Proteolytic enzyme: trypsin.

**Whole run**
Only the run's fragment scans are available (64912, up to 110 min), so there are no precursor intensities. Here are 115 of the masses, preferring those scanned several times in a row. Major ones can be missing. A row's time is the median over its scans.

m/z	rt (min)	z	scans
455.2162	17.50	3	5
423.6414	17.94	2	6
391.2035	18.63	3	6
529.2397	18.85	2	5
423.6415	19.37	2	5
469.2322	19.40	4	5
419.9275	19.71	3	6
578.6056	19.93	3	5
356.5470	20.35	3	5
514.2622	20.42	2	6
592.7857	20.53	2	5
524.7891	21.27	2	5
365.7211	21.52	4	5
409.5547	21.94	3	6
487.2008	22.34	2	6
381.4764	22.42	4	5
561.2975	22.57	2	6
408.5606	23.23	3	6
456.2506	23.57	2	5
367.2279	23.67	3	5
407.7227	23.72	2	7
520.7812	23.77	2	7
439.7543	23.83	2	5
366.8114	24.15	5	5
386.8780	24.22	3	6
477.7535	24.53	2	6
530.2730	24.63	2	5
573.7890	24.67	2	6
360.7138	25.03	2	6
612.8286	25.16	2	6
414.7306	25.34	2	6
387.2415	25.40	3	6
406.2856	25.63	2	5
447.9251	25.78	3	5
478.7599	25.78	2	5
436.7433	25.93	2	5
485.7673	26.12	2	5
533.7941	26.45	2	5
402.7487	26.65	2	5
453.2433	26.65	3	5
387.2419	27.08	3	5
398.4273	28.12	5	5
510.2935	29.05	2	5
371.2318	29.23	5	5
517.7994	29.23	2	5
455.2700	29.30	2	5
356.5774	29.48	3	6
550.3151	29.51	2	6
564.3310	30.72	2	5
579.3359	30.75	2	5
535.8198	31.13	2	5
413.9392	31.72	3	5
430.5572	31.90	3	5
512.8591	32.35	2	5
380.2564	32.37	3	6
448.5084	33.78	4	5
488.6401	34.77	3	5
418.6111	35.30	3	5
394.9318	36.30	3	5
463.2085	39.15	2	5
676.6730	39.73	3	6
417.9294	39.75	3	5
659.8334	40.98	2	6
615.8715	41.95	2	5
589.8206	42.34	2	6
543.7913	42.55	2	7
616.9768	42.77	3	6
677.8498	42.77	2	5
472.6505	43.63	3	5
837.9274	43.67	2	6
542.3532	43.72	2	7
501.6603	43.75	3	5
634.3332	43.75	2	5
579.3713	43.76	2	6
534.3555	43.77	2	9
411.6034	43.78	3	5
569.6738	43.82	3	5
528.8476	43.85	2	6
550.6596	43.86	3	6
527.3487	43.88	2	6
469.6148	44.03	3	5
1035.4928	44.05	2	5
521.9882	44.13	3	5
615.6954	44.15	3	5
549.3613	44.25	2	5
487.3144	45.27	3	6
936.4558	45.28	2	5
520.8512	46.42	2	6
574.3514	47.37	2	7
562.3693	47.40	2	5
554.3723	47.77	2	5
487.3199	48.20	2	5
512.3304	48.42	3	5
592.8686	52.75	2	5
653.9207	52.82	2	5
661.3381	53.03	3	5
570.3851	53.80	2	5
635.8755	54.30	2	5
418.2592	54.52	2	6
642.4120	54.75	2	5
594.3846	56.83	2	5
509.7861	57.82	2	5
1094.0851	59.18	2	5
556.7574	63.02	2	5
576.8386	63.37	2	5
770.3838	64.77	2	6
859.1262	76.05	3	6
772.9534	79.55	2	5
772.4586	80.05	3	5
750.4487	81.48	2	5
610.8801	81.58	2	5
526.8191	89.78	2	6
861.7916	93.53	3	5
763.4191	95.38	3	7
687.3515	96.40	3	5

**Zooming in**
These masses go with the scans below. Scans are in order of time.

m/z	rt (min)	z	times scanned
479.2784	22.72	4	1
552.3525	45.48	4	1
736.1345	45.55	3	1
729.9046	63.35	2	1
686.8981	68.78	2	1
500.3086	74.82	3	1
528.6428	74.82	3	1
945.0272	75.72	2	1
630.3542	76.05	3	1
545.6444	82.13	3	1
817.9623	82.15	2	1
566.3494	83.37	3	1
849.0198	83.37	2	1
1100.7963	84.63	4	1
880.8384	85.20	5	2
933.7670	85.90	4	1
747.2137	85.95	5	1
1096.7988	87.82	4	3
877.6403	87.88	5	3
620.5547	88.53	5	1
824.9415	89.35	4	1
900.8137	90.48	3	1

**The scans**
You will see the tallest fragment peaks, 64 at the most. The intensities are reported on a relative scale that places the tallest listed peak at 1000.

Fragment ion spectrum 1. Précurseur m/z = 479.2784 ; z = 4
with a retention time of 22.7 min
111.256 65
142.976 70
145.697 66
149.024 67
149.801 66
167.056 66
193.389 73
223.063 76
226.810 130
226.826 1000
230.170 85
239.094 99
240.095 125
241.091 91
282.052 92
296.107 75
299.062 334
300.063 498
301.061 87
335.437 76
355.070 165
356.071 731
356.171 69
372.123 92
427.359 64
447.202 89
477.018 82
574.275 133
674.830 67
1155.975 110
Suggested sequence: none found

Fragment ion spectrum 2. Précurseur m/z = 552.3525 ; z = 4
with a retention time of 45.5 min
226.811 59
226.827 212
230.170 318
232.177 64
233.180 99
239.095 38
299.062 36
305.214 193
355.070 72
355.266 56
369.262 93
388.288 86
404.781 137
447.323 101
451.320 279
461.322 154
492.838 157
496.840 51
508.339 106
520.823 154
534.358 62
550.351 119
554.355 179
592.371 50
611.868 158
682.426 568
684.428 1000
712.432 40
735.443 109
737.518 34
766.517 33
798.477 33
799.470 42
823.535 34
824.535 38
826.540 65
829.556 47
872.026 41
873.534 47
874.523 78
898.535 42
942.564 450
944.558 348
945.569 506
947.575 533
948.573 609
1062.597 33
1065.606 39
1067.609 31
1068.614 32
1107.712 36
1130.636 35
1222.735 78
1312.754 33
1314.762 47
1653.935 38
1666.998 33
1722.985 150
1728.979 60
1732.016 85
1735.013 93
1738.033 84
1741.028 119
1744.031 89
Suggested sequence: (tmtpro)-K(tmtpro)AIADDTK(tmtpro)K(tmtpro)
Confidence: 99%
Ion assignments: tag ion at 305.21, b1++ at 369.26, b2++ at 404.78, y1 at 451.32, b3++ at 461.32, y3++ at 492.84, b4++ at 496.84, y4++ at 550.35, b5++ at 554.36, b6++ at 611.87, y8++ at 735.44, b1 at 737.52, b6 at 1222.74

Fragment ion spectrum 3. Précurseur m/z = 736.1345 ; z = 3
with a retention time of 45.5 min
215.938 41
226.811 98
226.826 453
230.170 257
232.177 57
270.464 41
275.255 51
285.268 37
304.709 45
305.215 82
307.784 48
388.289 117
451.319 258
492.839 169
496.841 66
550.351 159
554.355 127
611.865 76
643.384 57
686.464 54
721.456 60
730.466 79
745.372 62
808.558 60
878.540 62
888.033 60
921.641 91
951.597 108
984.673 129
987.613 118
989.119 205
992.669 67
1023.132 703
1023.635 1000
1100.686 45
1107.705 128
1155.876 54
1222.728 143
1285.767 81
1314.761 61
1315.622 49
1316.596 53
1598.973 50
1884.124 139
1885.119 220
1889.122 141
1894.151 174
The same neutral mass as scan 2, in a different charge state and at about the same time. Shared peaks include scan 2's b4++, b5++, b6, b6++, y1, y3++ and y4++.
Suggested sequence: (tmtpro)-K(tmtpro)AIADDTK(tmtpro)K(tmtpro)
Confidence: 99%
Ion assignments: tag ion at 305.22, y1 at 451.32, y3++ at 492.84, b4++ at 496.84, y4++ at 550.35, b5++ at 554.36, b6++ at 611.87, y6++ at 643.38, precursor-NH3+++ at 730.47, b2 at 808.56, b8++ at 878.54, b3 at 921.64, y3 at 984.67, b4 at 992.67, b5 at 1107.71, b6 at 1222.73, y6 at 1285.77

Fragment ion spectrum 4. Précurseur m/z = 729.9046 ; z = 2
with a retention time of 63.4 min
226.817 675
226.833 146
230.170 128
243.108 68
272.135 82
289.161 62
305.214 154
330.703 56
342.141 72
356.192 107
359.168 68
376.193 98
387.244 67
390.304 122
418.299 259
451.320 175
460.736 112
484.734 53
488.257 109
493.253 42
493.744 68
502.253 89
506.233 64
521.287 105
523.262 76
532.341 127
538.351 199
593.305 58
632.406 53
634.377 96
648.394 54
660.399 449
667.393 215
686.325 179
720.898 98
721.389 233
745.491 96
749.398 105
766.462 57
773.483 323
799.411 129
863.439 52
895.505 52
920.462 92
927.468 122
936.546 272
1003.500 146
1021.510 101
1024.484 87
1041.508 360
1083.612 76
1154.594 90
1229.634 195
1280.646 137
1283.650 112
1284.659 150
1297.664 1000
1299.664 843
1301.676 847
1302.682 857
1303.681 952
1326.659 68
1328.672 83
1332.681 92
Suggested sequence: (tmtpro)-INQIYFSNR
Confidence: 99%
Ion assignments: y2-NH3 at 272.14, y2 at 289.16, tag ion at 305.21, NQI internal at 356.19, y3-NH3 at 359.17, y3 at 376.19, a1 at 390.30, b1 at 418.30, y4-NH3 at 506.23, y4 at 523.26, b2 at 532.34, a3 at 632.41, b3 at 660.40, y5 at 686.33, precursor-H2O++ at 720.90, precursor-NH3++ at 721.39, a4 at 745.49, b4 at 773.48, y6 at 799.41, y7 at 927.47, b5 at 936.55, y8-NH3 at 1024.48, y8 at 1041.51, b6 at 1083.61

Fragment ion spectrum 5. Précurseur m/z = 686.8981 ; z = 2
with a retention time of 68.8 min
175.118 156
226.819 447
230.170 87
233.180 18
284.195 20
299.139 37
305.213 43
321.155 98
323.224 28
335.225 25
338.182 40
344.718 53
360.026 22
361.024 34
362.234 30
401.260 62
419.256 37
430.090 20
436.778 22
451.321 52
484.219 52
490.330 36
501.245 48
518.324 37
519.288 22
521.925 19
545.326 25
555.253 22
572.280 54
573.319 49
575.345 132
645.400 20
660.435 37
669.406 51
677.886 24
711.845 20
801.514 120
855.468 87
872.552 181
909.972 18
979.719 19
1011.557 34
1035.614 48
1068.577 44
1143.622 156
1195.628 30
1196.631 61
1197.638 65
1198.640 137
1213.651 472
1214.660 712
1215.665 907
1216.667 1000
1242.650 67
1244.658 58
Suggested sequence: (tmtpro)-GGVGLIAYYR
Confidence: 85%
Also possible: (tmtpro)-GGVGIIAYYR, probability 15%
Ion assignments under the best match: y1 at 175.12, tag ion at 305.21, y2-NH3 at 321.16, y2 at 338.18, b1 at 362.23, b2 at 419.26, y3-NH3 at 484.22, a3 at 490.33, y3 at 501.25, b3 at 518.32, y4-NH3 at 555.25, y4 at 572.28, b4 at 575.35, precursor-H2O++ at 677.89, b6 at 801.51, y7 at 855.47, b7 at 872.55, y9 at 1011.56, b8 at 1035.61

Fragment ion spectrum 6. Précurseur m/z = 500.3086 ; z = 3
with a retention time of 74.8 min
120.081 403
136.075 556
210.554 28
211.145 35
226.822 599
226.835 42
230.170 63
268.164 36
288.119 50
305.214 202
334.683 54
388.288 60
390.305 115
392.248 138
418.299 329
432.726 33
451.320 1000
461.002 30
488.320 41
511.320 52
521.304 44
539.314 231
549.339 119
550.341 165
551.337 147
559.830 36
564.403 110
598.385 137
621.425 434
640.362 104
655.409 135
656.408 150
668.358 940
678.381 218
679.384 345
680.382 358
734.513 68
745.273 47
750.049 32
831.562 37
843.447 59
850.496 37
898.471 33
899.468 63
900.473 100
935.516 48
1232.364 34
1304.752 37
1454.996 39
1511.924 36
Suggested sequence: (tmtpro)-SFEPLGLK(tmtpro)
Confidence: 99%
Ion assignments: Imm-F at 120.08, PL internal at 211.15, PLG internal at 268.16, tag ion at 305.21, b1 at 392.25, y1 at 451.32, a2 at 511.32, b2-H2O at 521.30, b2 at 539.31, y2 at 564.40, y3 at 621.43, a3 at 640.36, b3 at 668.36, y4 at 734.51, y5 at 831.56, b6 at 935.52

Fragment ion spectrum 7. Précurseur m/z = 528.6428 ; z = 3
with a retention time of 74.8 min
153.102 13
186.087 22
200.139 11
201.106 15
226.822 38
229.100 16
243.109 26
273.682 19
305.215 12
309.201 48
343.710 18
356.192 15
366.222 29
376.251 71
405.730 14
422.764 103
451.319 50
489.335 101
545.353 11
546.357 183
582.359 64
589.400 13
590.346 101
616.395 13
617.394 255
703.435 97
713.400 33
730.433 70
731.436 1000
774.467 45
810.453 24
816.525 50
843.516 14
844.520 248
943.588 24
Suggested sequence: (tmtpro)-AVDLAPMMK(tmtpro)
Confidence: 99%
Ion assignments: tag ion at 305.22, b1 at 376.25, y4++ at 405.73, y1 at 451.32, y2 at 582.36, b3 at 590.35, b4 at 703.44, y3 at 713.40, b5 at 774.47, y4 at 810.45

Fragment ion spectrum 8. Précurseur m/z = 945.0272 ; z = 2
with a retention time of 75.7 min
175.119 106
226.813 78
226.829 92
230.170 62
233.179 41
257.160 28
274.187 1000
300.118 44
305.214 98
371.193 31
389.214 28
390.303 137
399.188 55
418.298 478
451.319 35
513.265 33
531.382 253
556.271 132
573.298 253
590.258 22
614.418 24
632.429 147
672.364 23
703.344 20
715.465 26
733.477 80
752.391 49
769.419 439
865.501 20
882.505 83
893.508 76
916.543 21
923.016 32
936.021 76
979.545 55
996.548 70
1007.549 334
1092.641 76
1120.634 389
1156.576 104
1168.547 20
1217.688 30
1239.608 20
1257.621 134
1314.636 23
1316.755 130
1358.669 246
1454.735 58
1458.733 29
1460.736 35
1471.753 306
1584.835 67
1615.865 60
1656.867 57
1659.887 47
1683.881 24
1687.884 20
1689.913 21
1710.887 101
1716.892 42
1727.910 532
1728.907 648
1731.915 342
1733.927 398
Suggested sequence: (tmtpro)-LLTTC(cam)NIPVPSDVR
Confidence: 99%
Ion assignments: y1 at 175.12, y2-NH3 at 257.16, y2 at 274.19, PSD internal at 300.12, tag ion at 305.21, y3 at 389.21, a1 at 390.30, VPSD internal at 399.19, b1 at 418.30, b2 at 531.38, y5-NH3 at 556.27, y5 at 573.30, b3-H2O at 614.42, b3 at 632.43, y6 at 672.36, b4-H2O at 715.47, b4 at 733.48, y7-NH3 at 752.39, y7 at 769.42, y8 at 882.51, b5 at 893.51, precursor-H2O++ at 936.02, y9 at 996.55, b6 at 1007.55, a7 at 1092.64, b7 at 1120.63, y10 at 1156.58, b8 at 1217.69, y11-H2O at 1239.61, y11 at 1257.62, b9 at 1316.76, y12 at 1358.67, y13-NH3 at 1454.74, y13 at 1471.75, b12 at 1615.87

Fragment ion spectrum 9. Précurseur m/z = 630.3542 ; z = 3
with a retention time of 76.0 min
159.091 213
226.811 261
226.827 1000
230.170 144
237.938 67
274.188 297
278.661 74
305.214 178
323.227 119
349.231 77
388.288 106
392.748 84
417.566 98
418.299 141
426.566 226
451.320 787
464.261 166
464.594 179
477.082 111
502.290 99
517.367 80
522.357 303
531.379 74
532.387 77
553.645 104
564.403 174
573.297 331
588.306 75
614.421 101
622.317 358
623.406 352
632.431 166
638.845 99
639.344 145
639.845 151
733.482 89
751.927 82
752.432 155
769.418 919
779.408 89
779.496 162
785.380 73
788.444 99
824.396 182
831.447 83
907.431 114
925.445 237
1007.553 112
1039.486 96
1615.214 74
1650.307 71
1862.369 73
The same neutral mass as scan 8, at another charge and at about the same time. Recurring here: scan 8's b1, b2, b3, b4, b6, y2, y5 and y7.
Suggested sequence: (tmtpro)-LLTTC(cam)NIPVPSDVR
Confidence: 99%
Ion assignments: y2 at 274.19, tag ion at 305.21, b1 at 418.30, b2 at 531.38, y5 at 573.30, b3-H2O at 614.42, b3 at 632.43, b4 at 733.48, y7 at 769.42, b6 at 1007.55

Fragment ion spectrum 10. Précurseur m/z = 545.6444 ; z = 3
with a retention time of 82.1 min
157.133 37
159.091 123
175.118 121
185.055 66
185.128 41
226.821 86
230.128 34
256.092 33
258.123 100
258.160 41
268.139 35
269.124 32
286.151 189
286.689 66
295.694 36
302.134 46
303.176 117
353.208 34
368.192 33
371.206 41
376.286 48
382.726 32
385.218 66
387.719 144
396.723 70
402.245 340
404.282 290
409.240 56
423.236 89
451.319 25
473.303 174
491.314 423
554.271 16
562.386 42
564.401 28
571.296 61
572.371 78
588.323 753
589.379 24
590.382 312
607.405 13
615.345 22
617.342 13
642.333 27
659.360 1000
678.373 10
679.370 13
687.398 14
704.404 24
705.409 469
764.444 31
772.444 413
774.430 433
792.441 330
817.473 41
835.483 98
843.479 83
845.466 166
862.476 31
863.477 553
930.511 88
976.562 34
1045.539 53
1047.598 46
Suggested sequence: (tmtpro)-VSVDSALAWVQR
Confidence: 99%
Ion assignments: AL-CO internal at 157.13, Imm-W at 159.09, y1 at 175.12, AL internal at 185.13, AW-CO internal at 230.13, AW internal at 258.12, y2-NH3 at 286.15, SVD internal at 302.13, y2 at 303.18, LAW internal at 371.21, a1 at 376.29, y3-NH3 at 385.22, y3 at 402.25, b1 at 404.28, b2-H2O at 473.30, b2 at 491.31, a3 at 562.39, y4-NH3 at 571.30, b3-H2O at 572.37, y4 at 588.32, b3 at 590.38, y5-NH3 at 642.33, y5 at 659.36, b4-H2O at 687.40, b4 at 705.41, a5 at 764.44, y6 at 772.44, b5-H2O at 774.43, b5 at 792.44, a6 at 835.48, y7 at 843.48, b6-H2O at 845.47, b6 at 863.48, y8 at 930.51, b7 at 976.56, y9 at 1045.54, b8 at 1047.60

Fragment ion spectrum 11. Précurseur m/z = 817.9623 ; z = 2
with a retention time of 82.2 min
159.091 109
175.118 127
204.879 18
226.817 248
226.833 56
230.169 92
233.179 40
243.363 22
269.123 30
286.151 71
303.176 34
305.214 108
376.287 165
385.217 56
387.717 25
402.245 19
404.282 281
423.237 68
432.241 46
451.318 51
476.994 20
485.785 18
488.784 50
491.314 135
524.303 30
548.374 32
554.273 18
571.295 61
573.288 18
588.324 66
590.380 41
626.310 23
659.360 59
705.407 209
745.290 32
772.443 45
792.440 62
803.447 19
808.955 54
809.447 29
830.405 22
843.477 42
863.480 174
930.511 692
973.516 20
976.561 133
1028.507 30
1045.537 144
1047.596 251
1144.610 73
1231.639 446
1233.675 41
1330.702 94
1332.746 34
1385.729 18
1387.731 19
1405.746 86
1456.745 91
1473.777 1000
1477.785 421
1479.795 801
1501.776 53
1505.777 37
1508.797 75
The same neutral mass as scan 10, at another charge and at about the same time. Shared peaks include scan 10's y2, y3, y4, y5, y6, y7, y8 and y9.
Suggested sequence: (tmtpro)-VSVDSALAWVQR
Confidence: 99%
Ion assignments: Imm-W at 159.09, y1 at 175.12, y2-NH3 at 286.15, y2 at 303.18, tag ion at 305.21, a1 at 376.29, y3-NH3 at 385.22, y3 at 402.25, b1 at 404.28, b2 at 491.31, y4-NH3 at 571.30, y4 at 588.32, b3 at 590.38, y5 at 659.36, b4 at 705.41, y6 at 772.44, b5 at 792.44, precursor-H2O++ at 808.96, precursor-NH3++ at 809.45, y7 at 843.48, b6 at 863.48, y8 at 930.51, b7 at 976.56, y9-NH3 at 1028.51, y9 at 1045.54, b8 at 1047.60, y10 at 1144.61, y11 at 1231.64, b9 at 1233.68, b10 at 1332.75

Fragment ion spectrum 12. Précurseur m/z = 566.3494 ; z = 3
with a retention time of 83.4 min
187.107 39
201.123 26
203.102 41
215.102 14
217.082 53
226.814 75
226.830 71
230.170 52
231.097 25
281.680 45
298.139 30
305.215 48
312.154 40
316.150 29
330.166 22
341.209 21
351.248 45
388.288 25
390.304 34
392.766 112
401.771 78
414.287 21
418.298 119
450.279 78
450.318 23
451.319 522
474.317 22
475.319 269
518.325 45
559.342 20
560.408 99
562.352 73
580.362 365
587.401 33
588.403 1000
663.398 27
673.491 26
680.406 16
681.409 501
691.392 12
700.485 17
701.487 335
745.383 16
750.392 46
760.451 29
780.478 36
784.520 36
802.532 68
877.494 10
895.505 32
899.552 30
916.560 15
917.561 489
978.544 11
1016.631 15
Suggested sequence: (tmtpro)-LGLLTDVTEK(tmtpro)
Confidence: 99%
Ion assignments: DV-CO internal at 187.11, VT internal at 201.12, TE-CO internal at 203.10, DV internal at 215.10, TD internal at 217.08, TE internal at 231.10, y2-H2O++ at 281.68, TDV-H2O internal at 298.14, tag ion at 305.22, LTD-H2O internal at 312.15, TDV internal at 316.15, LTD internal at 330.17, y3++ at 341.21, a1 at 390.30, b1 at 418.30, y1 at 451.32, b2 at 475.32, a3 at 560.41, y2-H2O at 562.35, y2 at 580.36, b3 at 588.40, y3-H2O at 663.40, a4 at 673.49, y3 at 681.41, b4 at 701.49, y4 at 780.48, b5-H2O at 784.52, b5 at 802.53, y5-H2O at 877.49, y5 at 895.51, b6-H2O at 899.55, b6 at 917.56, y6-H2O at 978.54, b7 at 1016.63

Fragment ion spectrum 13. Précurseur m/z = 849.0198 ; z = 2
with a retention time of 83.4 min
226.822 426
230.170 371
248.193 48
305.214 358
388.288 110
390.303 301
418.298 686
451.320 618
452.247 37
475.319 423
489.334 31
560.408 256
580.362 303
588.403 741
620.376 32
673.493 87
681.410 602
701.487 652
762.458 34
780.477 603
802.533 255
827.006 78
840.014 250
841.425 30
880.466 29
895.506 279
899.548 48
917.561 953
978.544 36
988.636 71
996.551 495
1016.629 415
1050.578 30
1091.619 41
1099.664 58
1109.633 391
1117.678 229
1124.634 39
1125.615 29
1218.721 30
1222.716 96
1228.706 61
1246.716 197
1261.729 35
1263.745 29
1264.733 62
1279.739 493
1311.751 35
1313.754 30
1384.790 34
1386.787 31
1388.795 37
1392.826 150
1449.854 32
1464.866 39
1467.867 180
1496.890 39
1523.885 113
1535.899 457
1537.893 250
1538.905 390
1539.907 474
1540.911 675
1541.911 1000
The same neutral mass as scan 12, at another charge and at about the same time. The peaks in common include scan 12's b5, b6, b7, y1, y2, y3, y4 and y5.
Suggested sequence: (tmtpro)-LGLLTDVTEK(tmtpro)
Confidence: 99%
Ion assignments: tag ion at 305.21, a1 at 390.30, b1 at 418.30, y1 at 451.32, b2 at 475.32, a3 at 560.41, y2 at 580.36, b3 at 588.40, a4 at 673.49, y3 at 681.41, b4 at 701.49, y4 at 780.48, b5 at 802.53, precursor-H2O++ at 840.01, y5 at 895.51, b6-H2O at 899.55, b6 at 917.56, y6-H2O at 978.54, a7 at 988.64, y6 at 996.55, b7 at 1016.63, y7-H2O at 1091.62, b8-H2O at 1099.66, y7 at 1109.63, b8 at 1117.68, a9 at 1218.72, y8 at 1222.72, b9-H2O at 1228.71, b9 at 1246.72, y9-H2O at 1261.73, y9 at 1279.74

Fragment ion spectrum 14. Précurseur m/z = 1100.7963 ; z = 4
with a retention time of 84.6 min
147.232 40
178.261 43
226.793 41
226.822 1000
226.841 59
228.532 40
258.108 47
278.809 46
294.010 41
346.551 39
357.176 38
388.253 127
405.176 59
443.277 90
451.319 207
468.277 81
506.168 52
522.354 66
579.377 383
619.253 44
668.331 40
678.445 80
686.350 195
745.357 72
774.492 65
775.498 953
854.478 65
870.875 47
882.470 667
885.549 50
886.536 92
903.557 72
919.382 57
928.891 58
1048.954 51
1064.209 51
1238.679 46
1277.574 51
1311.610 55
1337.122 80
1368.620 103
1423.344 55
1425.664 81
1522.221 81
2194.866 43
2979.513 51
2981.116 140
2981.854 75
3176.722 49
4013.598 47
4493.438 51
Suggested sequence: (tmtpro)-YSMPVPM(ox)M(ox)NIINGGEHADNNVDIQEFMIQPVGAK(tmtpro)
Confidence: 75%
Also possible: (tmtpro)-YSMPVPMM(ox)NIINGGEHADNNVDIQEFM(ox)IQPVGAK(tmtpro), probability 5%; (tmtpro)-YSMPVPM(ox)MNIINGGEHADNNVDIQEFM(ox)IQPVGAK(tmtpro), probability 5%
Ion assignments under the best match: QE internal at 258.11, DIQ internal at 357.18, y5++ at 388.25, QEF internal at 405.18, y1 at 451.32, b1 at 468.28, y2 at 522.35, y3 at 579.38, PM(ox)M(ox)NI internal at 619.25, y4 at 678.45, b3 at 686.35, y5 at 775.50, a5 at 854.48, b5 at 882.47, y6-NH3 at 886.54, y6 at 903.56, b22++ at 1368.62

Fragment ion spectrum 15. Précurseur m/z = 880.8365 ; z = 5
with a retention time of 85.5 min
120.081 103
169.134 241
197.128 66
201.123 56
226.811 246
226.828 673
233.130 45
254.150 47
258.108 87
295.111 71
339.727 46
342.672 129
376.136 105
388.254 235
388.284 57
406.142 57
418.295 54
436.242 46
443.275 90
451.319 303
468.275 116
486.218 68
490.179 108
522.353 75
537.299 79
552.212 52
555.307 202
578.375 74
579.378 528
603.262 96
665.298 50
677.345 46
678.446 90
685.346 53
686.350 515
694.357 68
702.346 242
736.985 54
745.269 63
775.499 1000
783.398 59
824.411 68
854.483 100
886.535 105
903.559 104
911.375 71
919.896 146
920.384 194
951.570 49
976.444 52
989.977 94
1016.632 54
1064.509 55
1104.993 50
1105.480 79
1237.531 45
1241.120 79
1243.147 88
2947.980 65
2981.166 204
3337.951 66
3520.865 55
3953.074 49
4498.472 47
Suggested sequence: (tmtpro)-YSMPVPM(ox)MNIINGGEHADNNVDIQEFM(ox)IQPVGAK(tmtpro)
Confidence: 30%
Also possible: (tmtpro)-YSMPVPM(ox)M(ox)NIINGGEHADNNVDIQEFMIQPVGAK(tmtpro), probability 30%; (tmtpro)-YSMPVPMM(ox)NIINGGEHADNNVDIQEFM(ox)IQPVGAK(tmtpro), probability 30%
Ion assignments under the best match: Imm-F at 120.08, PV-CO internal at 169.13, PV internal at 197.13, PVG internal at 254.15, QE internal at 258.11, FM(ox) internal at 295.11, y4++ at 339.73, PM(ox)M internal at 376.14, y5++ at 388.25, y1 at 451.32, b1 at 468.28, DIQE internal at 486.22, PM(ox)MN internal at 490.18, y2 at 522.35, b2-H2O at 537.30, QEFM(ox) internal at 552.21, b2 at 555.31, y3 at 579.38, PM(ox)MNI internal at 603.26, y4 at 678.45, b3 at 686.35, y5 at 775.50, b4 at 783.40, y6-NH3 at 886.54, y6 at 903.56, y7 at 1016.63

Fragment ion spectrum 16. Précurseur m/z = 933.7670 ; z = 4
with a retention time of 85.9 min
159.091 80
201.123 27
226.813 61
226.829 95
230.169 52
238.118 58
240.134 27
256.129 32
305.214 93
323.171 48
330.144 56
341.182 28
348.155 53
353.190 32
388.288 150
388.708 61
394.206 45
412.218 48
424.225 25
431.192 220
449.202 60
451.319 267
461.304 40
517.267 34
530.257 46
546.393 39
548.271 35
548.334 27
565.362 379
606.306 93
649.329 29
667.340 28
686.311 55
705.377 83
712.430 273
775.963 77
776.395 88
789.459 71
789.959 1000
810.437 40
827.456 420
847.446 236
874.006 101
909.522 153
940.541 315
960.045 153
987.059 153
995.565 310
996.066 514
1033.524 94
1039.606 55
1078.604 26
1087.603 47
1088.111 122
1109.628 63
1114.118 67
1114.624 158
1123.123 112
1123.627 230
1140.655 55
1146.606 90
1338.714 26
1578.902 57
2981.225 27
Suggested sequence: (tmtpro)-GEDVAAWLK(tmtpro)PAATAPSAPSYTVIDFNK(tmtpro)
Confidence: 99%
Ion assignments: Imm-W at 159.09, TV internal at 201.12, APS-H2O internal at 238.12, PAA internal at 240.13, APS internal at 256.13, tag ion at 305.21, PSY-H2O internal at 330.14, PAAT internal at 341.18, PSY internal at 348.16, PAATA internal at 412.22, PSYT internal at 449.20, y1 at 451.32, LK(tmtpro) internal at 546.39, PSYTV internal at 548.27, y2-NH3 at 548.33, y2 at 565.36, b3 at 606.31, b4 at 705.38, y3 at 712.43, b9++ at 789.96, y4-NH3 at 810.44, y4 at 827.46, b6 at 847.45, b11++ at 874.01, b12++ at 909.52, y5 at 940.54, b13++ at 960.05, b14-NH3++ at 987.06, b14++ at 995.57, b14++ 13C at 996.07, b7 at 1033.52, y6 at 1039.61, b16-H2O++ at 1078.60, b16++ at 1087.60, b17-H2O++ at 1114.12, b17-H2O++ 13C at 1114.62, b17++ at 1123.12, y7-NH3 at 1123.63, y7 at 1140.66, b8 at 1146.61, b21-NH3++ at 1338.71, b9 at 1578.90

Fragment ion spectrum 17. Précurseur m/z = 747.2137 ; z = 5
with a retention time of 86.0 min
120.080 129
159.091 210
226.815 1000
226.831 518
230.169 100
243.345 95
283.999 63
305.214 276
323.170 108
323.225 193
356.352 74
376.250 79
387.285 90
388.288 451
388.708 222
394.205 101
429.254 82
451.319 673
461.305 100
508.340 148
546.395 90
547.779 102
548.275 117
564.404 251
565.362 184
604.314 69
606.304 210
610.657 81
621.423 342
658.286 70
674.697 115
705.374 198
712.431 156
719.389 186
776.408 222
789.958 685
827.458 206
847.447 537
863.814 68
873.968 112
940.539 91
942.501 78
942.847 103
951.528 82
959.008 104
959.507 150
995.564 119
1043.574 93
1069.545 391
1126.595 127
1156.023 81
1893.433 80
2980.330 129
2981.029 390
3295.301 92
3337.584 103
The same neutral mass as scan 16, at another charge and at about the same time. Recurring here: scan 16's b6, b9++, b14++, y1, y2, y3, y4 and y5.
Suggested sequence: (tmtpro)-GEDVAAWLK(tmtpro)PAATAPSAPSYTVIDFNK(tmtpro)
Confidence: 90%
Ion assignments: Imm-F at 120.08, Imm-W at 159.09, tag ion at 305.21, y1 at 451.32, PSYTV internal at 548.28, y2 at 565.36, b3 at 606.30, b4 at 705.37, y3 at 712.43, b5 at 776.41, b9++ at 789.96, y4 at 827.46, b6 at 847.45, y5 at 940.54, b13-NH3++ at 951.53, b14++ at 995.56

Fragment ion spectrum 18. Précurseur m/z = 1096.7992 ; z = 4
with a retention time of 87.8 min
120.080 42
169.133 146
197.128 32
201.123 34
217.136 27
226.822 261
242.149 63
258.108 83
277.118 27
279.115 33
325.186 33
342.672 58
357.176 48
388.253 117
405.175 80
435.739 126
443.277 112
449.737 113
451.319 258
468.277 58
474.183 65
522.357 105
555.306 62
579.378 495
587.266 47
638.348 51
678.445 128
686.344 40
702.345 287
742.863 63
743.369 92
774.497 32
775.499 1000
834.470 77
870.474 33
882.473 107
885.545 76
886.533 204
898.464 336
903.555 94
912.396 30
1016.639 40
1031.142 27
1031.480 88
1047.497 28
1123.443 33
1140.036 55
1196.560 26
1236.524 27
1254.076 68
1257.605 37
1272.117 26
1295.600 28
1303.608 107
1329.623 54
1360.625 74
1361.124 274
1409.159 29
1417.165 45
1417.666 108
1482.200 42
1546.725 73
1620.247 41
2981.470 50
Suggested sequence: (tmtpro)-YSM(ox)PVPMMNIINGGEHADNNVDIQEFMIQPVGAK(tmtpro)
Confidence: 90%
Ion assignments: Imm-F at 120.08, PV-CO internal at 169.13, PV internal at 197.13, IQ internal at 242.15, QE internal at 258.11, EF internal at 277.12, FM internal at 279.12, QPV internal at 325.19, DIQ internal at 357.18, y5++ at 388.25, QEF internal at 405.18, y1 at 451.32, b1 at 468.28, PMMN internal at 474.18, y2 at 522.36, b2 at 555.31, y3 at 579.38, PMMNI internal at 587.27, b3-CH4SO at 638.35, y4 at 678.45, b3 at 702.35, y5 at 775.50, b5-CH4SO at 834.47, a5 at 870.47, y6-NH3 at 886.53, b5 at 898.46, y6 at 903.56, y7 at 1016.64, b19++ at 1196.56, b8 at 1257.61, b22++ at 1360.63, b23++ at 1417.17, b23++ 13C at 1417.67

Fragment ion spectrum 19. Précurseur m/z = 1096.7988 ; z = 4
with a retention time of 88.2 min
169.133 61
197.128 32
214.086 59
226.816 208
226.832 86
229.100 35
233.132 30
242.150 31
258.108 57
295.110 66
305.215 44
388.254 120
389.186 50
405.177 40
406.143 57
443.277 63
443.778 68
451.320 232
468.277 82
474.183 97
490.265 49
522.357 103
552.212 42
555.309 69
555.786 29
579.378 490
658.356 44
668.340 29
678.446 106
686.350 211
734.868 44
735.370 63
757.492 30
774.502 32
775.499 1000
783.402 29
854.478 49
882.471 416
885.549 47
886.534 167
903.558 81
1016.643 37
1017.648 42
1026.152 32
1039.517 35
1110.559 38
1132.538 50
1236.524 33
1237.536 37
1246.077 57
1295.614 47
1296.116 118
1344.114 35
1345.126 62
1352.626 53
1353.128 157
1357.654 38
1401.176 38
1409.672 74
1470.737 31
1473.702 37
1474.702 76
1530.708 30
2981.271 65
Same precursor as scan 18 and at about the same time. A modification may sit on another residue here, which would move the fragments between the two sites. Recurring here: that scan's y1, y2, y3, y4, y5, y5++, y6 and y7.
Suggested sequence: (tmtpro)-YSMPVPMMNIINGGEHADNNVDIQEFM(ox)IQPVGAK(tmtpro)
Confidence: 90%
Ion assignments: PV-CO internal at 169.13, PV internal at 197.13, MP internal at 229.10, IQ internal at 242.15, QE internal at 258.11, FM(ox) internal at 295.11, tag ion at 305.22, y5++ at 388.25, M(ox)IQ internal at 389.19, QEF internal at 405.18, y1 at 451.32, b1 at 468.28, PMMN internal at 474.18, y2 at 522.36, QEFM(ox) internal at 552.21, b2 at 555.31, y3 at 579.38, a3 at 658.36, b3-H2O at 668.34, y4 at 678.45, b3 at 686.35, y5 at 775.50, b4 at 783.40, a5 at 854.48, b5 at 882.47, y6-NH3 at 886.53, y6 at 903.56, y7 at 1016.64, y7 13C at 1017.65, b7 at 1110.56, b22-NH3++ at 1344.11, b22++ at 1352.63, b22++ 13C at 1353.13

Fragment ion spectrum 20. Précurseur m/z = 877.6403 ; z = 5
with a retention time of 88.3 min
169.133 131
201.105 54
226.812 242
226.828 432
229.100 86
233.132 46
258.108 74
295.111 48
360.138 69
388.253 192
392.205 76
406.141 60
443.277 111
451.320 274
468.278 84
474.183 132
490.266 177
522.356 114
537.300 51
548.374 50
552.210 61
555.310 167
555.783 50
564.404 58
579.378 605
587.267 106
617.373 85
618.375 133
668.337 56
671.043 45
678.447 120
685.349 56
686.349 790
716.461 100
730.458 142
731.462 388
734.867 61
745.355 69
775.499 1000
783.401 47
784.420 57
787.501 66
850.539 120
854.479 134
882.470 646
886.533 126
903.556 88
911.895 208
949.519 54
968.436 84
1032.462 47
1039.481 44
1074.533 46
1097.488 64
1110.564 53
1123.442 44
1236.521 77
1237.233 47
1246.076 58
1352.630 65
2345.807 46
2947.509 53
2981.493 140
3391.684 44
Same neutral mass as scan 19, at another charge and at about the same time. Shared peaks include that scan's b22++, y1, y2, y3, y4, y5, y5++ and y6.
Suggested sequence: (tmtpro)-YSMPVPMMNIINGGEHADNNVDIQEFM(ox)IQPVGAK(tmtpro)
Confidence: 90%
Ion assignments: MP-CO internal at 201.11, MP internal at 229.10, QE internal at 258.11, FM(ox) internal at 295.11, PMM internal at 360.14, y5++ at 388.25, y1 at 451.32, b1 at 468.28, PMMN internal at 474.18, y2 at 522.36, b2-H2O at 537.30, QEFM(ox) internal at 552.21, b2 at 555.31, y3 at 579.38, PMMNI internal at 587.27, b3-H2O at 668.34, y4 at 678.45, b3 at 686.35, y5 at 775.50, b4 at 783.40, y11++ at 784.42, a5 at 854.48, b5 at 882.47, y6-NH3 at 886.53, y6 at 903.56, b7 at 1110.56, b22++ at 1352.63

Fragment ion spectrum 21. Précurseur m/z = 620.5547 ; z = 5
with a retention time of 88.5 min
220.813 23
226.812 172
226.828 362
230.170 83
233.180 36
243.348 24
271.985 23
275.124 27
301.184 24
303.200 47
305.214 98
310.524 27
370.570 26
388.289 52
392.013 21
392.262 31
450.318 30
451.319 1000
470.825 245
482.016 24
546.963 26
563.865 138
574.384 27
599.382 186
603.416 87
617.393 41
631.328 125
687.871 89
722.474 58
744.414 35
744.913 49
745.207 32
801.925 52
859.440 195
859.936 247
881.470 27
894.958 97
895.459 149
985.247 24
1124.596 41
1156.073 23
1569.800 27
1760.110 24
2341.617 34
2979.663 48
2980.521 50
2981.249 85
Suggested sequence: (tmtpro)-AAGLSQYEHLIDDAIAWGK(tmtpro)K(tmtpro)
Confidence: 99%
Ion assignments: tag ion at 305.21, y1 at 451.32, y3++ at 470.83, y4++ at 563.87, y5++ at 599.38, b4 at 617.39, b9++ at 631.33, b10++ at 687.87, b11++ at 744.41, b11++ 13C at 744.91, b12++ at 801.93, b13++ at 859.44, b13++ 13C at 859.94, b14++ at 894.96, b14++ 13C at 895.46, b8 at 1124.60

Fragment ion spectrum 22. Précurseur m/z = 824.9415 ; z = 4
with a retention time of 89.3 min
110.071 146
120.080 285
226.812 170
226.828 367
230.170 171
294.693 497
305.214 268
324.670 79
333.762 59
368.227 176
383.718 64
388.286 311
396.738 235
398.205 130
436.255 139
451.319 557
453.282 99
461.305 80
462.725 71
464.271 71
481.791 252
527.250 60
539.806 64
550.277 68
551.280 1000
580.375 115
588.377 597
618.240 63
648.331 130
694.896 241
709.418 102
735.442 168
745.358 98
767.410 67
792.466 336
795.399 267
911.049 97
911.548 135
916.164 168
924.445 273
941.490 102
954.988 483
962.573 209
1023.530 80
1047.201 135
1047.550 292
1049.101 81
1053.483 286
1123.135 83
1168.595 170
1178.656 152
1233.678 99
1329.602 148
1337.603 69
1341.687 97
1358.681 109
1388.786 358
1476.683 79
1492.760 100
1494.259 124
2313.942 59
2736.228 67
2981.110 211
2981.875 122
Suggested sequence: (tmtpro)-MDPFEEFEFK(tmtpro)PLTDGLGFHK(tmtpro)
Confidence: 99%
Ion assignments: Imm-H at 110.07, Imm-F at 120.08, y2++ at 294.69, tag ion at 305.21, y3++ at 368.23, y4++ at 396.74, b1 at 436.26, y1 at 451.32, y5++ at 453.28, y6++ at 481.79, b2 at 551.28, FK(tmtpro) internal at 580.38, y2 at 588.38, b3 at 648.33, y10++ at 694.90, EFK(tmtpro) internal at 709.42, y3 at 735.44, a4 at 767.41, y4 at 792.47, b4 at 795.40, y11++ at 911.05, y11++ 13C at 911.55, y18+++ at 916.16, b5 at 924.45, b10++ at 954.99, y6 at 962.57, y13++ at 1049.10, b6 at 1053.48, y8 at 1178.66, b8 at 1329.60, y10 at 1388.79

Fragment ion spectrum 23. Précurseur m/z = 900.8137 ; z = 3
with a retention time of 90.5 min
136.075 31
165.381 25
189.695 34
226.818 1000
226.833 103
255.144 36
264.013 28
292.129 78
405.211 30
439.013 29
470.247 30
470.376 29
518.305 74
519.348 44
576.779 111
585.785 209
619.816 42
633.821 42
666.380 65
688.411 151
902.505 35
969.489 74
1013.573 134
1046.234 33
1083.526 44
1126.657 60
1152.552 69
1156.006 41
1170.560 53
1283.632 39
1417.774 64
Suggested sequence: (tmtpro)-LTM(ox)STDNSIYQLLPDAVVFPR
Confidence: 99%
Ion assignments: Imm-Y at 136.08, y2-NH3 at 255.14, IYQ internal at 405.21, y4 at 518.31, b2 at 519.35, b3 at 666.38, y6 at 688.41, b6 at 969.49, y9 at 1013.57, b7 at 1083.53, y10 at 1126.66, b8-H2O at 1152.55, b8 at 1170.56, b9 at 1283.63, y12 at 1417.77

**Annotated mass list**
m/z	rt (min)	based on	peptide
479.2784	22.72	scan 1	unknown
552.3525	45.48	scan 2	(tmtpro)-K(tmtpro)AIADDTK(tmtpro)K(tmtpro)
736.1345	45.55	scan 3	(tmtpro)-K(tmtpro)AIADDTK(tmtpro)K(tmtpro)
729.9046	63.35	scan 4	(tmtpro)-INQIYFSNR
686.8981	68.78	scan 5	(tmtpro)-GGVGLIAYYR
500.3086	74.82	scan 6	(tmtpro)-SFEPLGLK(tmtpro)
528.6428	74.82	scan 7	(tmtpro)-AVDLAPMMK(tmtpro)
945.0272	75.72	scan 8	(tmtpro)-LLTTC(cam)NIPVPSDVR
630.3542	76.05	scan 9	(tmtpro)-LLTTC(cam)NIPVPSDVR
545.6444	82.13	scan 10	(tmtpro)-VSVDSALAWVQR
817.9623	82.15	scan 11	(tmtpro)-VSVDSALAWVQR
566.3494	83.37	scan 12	(tmtpro)-LGLLTDVTEK(tmtpro)
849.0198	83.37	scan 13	(tmtpro)-LGLLTDVTEK(tmtpro)
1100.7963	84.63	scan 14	(tmtpro)-YSMPVPM(ox)M(ox)NIINGGEHADNNVDIQEFMIQPVGAK(tmtpro) (site uncertain)
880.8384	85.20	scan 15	(tmtpro)-YSMPVPM(ox)MNIINGGEHADNNVDIQEFM(ox)IQPVGAK(tmtpro) (site uncertain)
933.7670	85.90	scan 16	(tmtpro)-GEDVAAWLK(tmtpro)PAATAPSAPSYTVIDFNK(tmtpro)
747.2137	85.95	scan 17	(tmtpro)-GEDVAAWLK(tmtpro)PAATAPSAPSYTVIDFNK(tmtpro)
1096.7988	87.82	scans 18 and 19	(tmtpro)-YSM(ox)PVPMMNIINGGEHADNNVDIQEFMIQPVGAK(tmtpro)
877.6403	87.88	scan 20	(tmtpro)-YSMPVPMMNIINGGEHADNNVDIQEFM(ox)IQPVGAK(tmtpro)
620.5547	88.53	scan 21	(tmtpro)-AAGLSQYEHLIDDAIAWGK(tmtpro)K(tmtpro)
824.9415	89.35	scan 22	(tmtpro)-MDPFEEFEFK(tmtpro)PLTDGLGFHK(tmtpro)
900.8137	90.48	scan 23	(tmtpro)-LTM(ox)STDNSIYQLLPDAVVFPR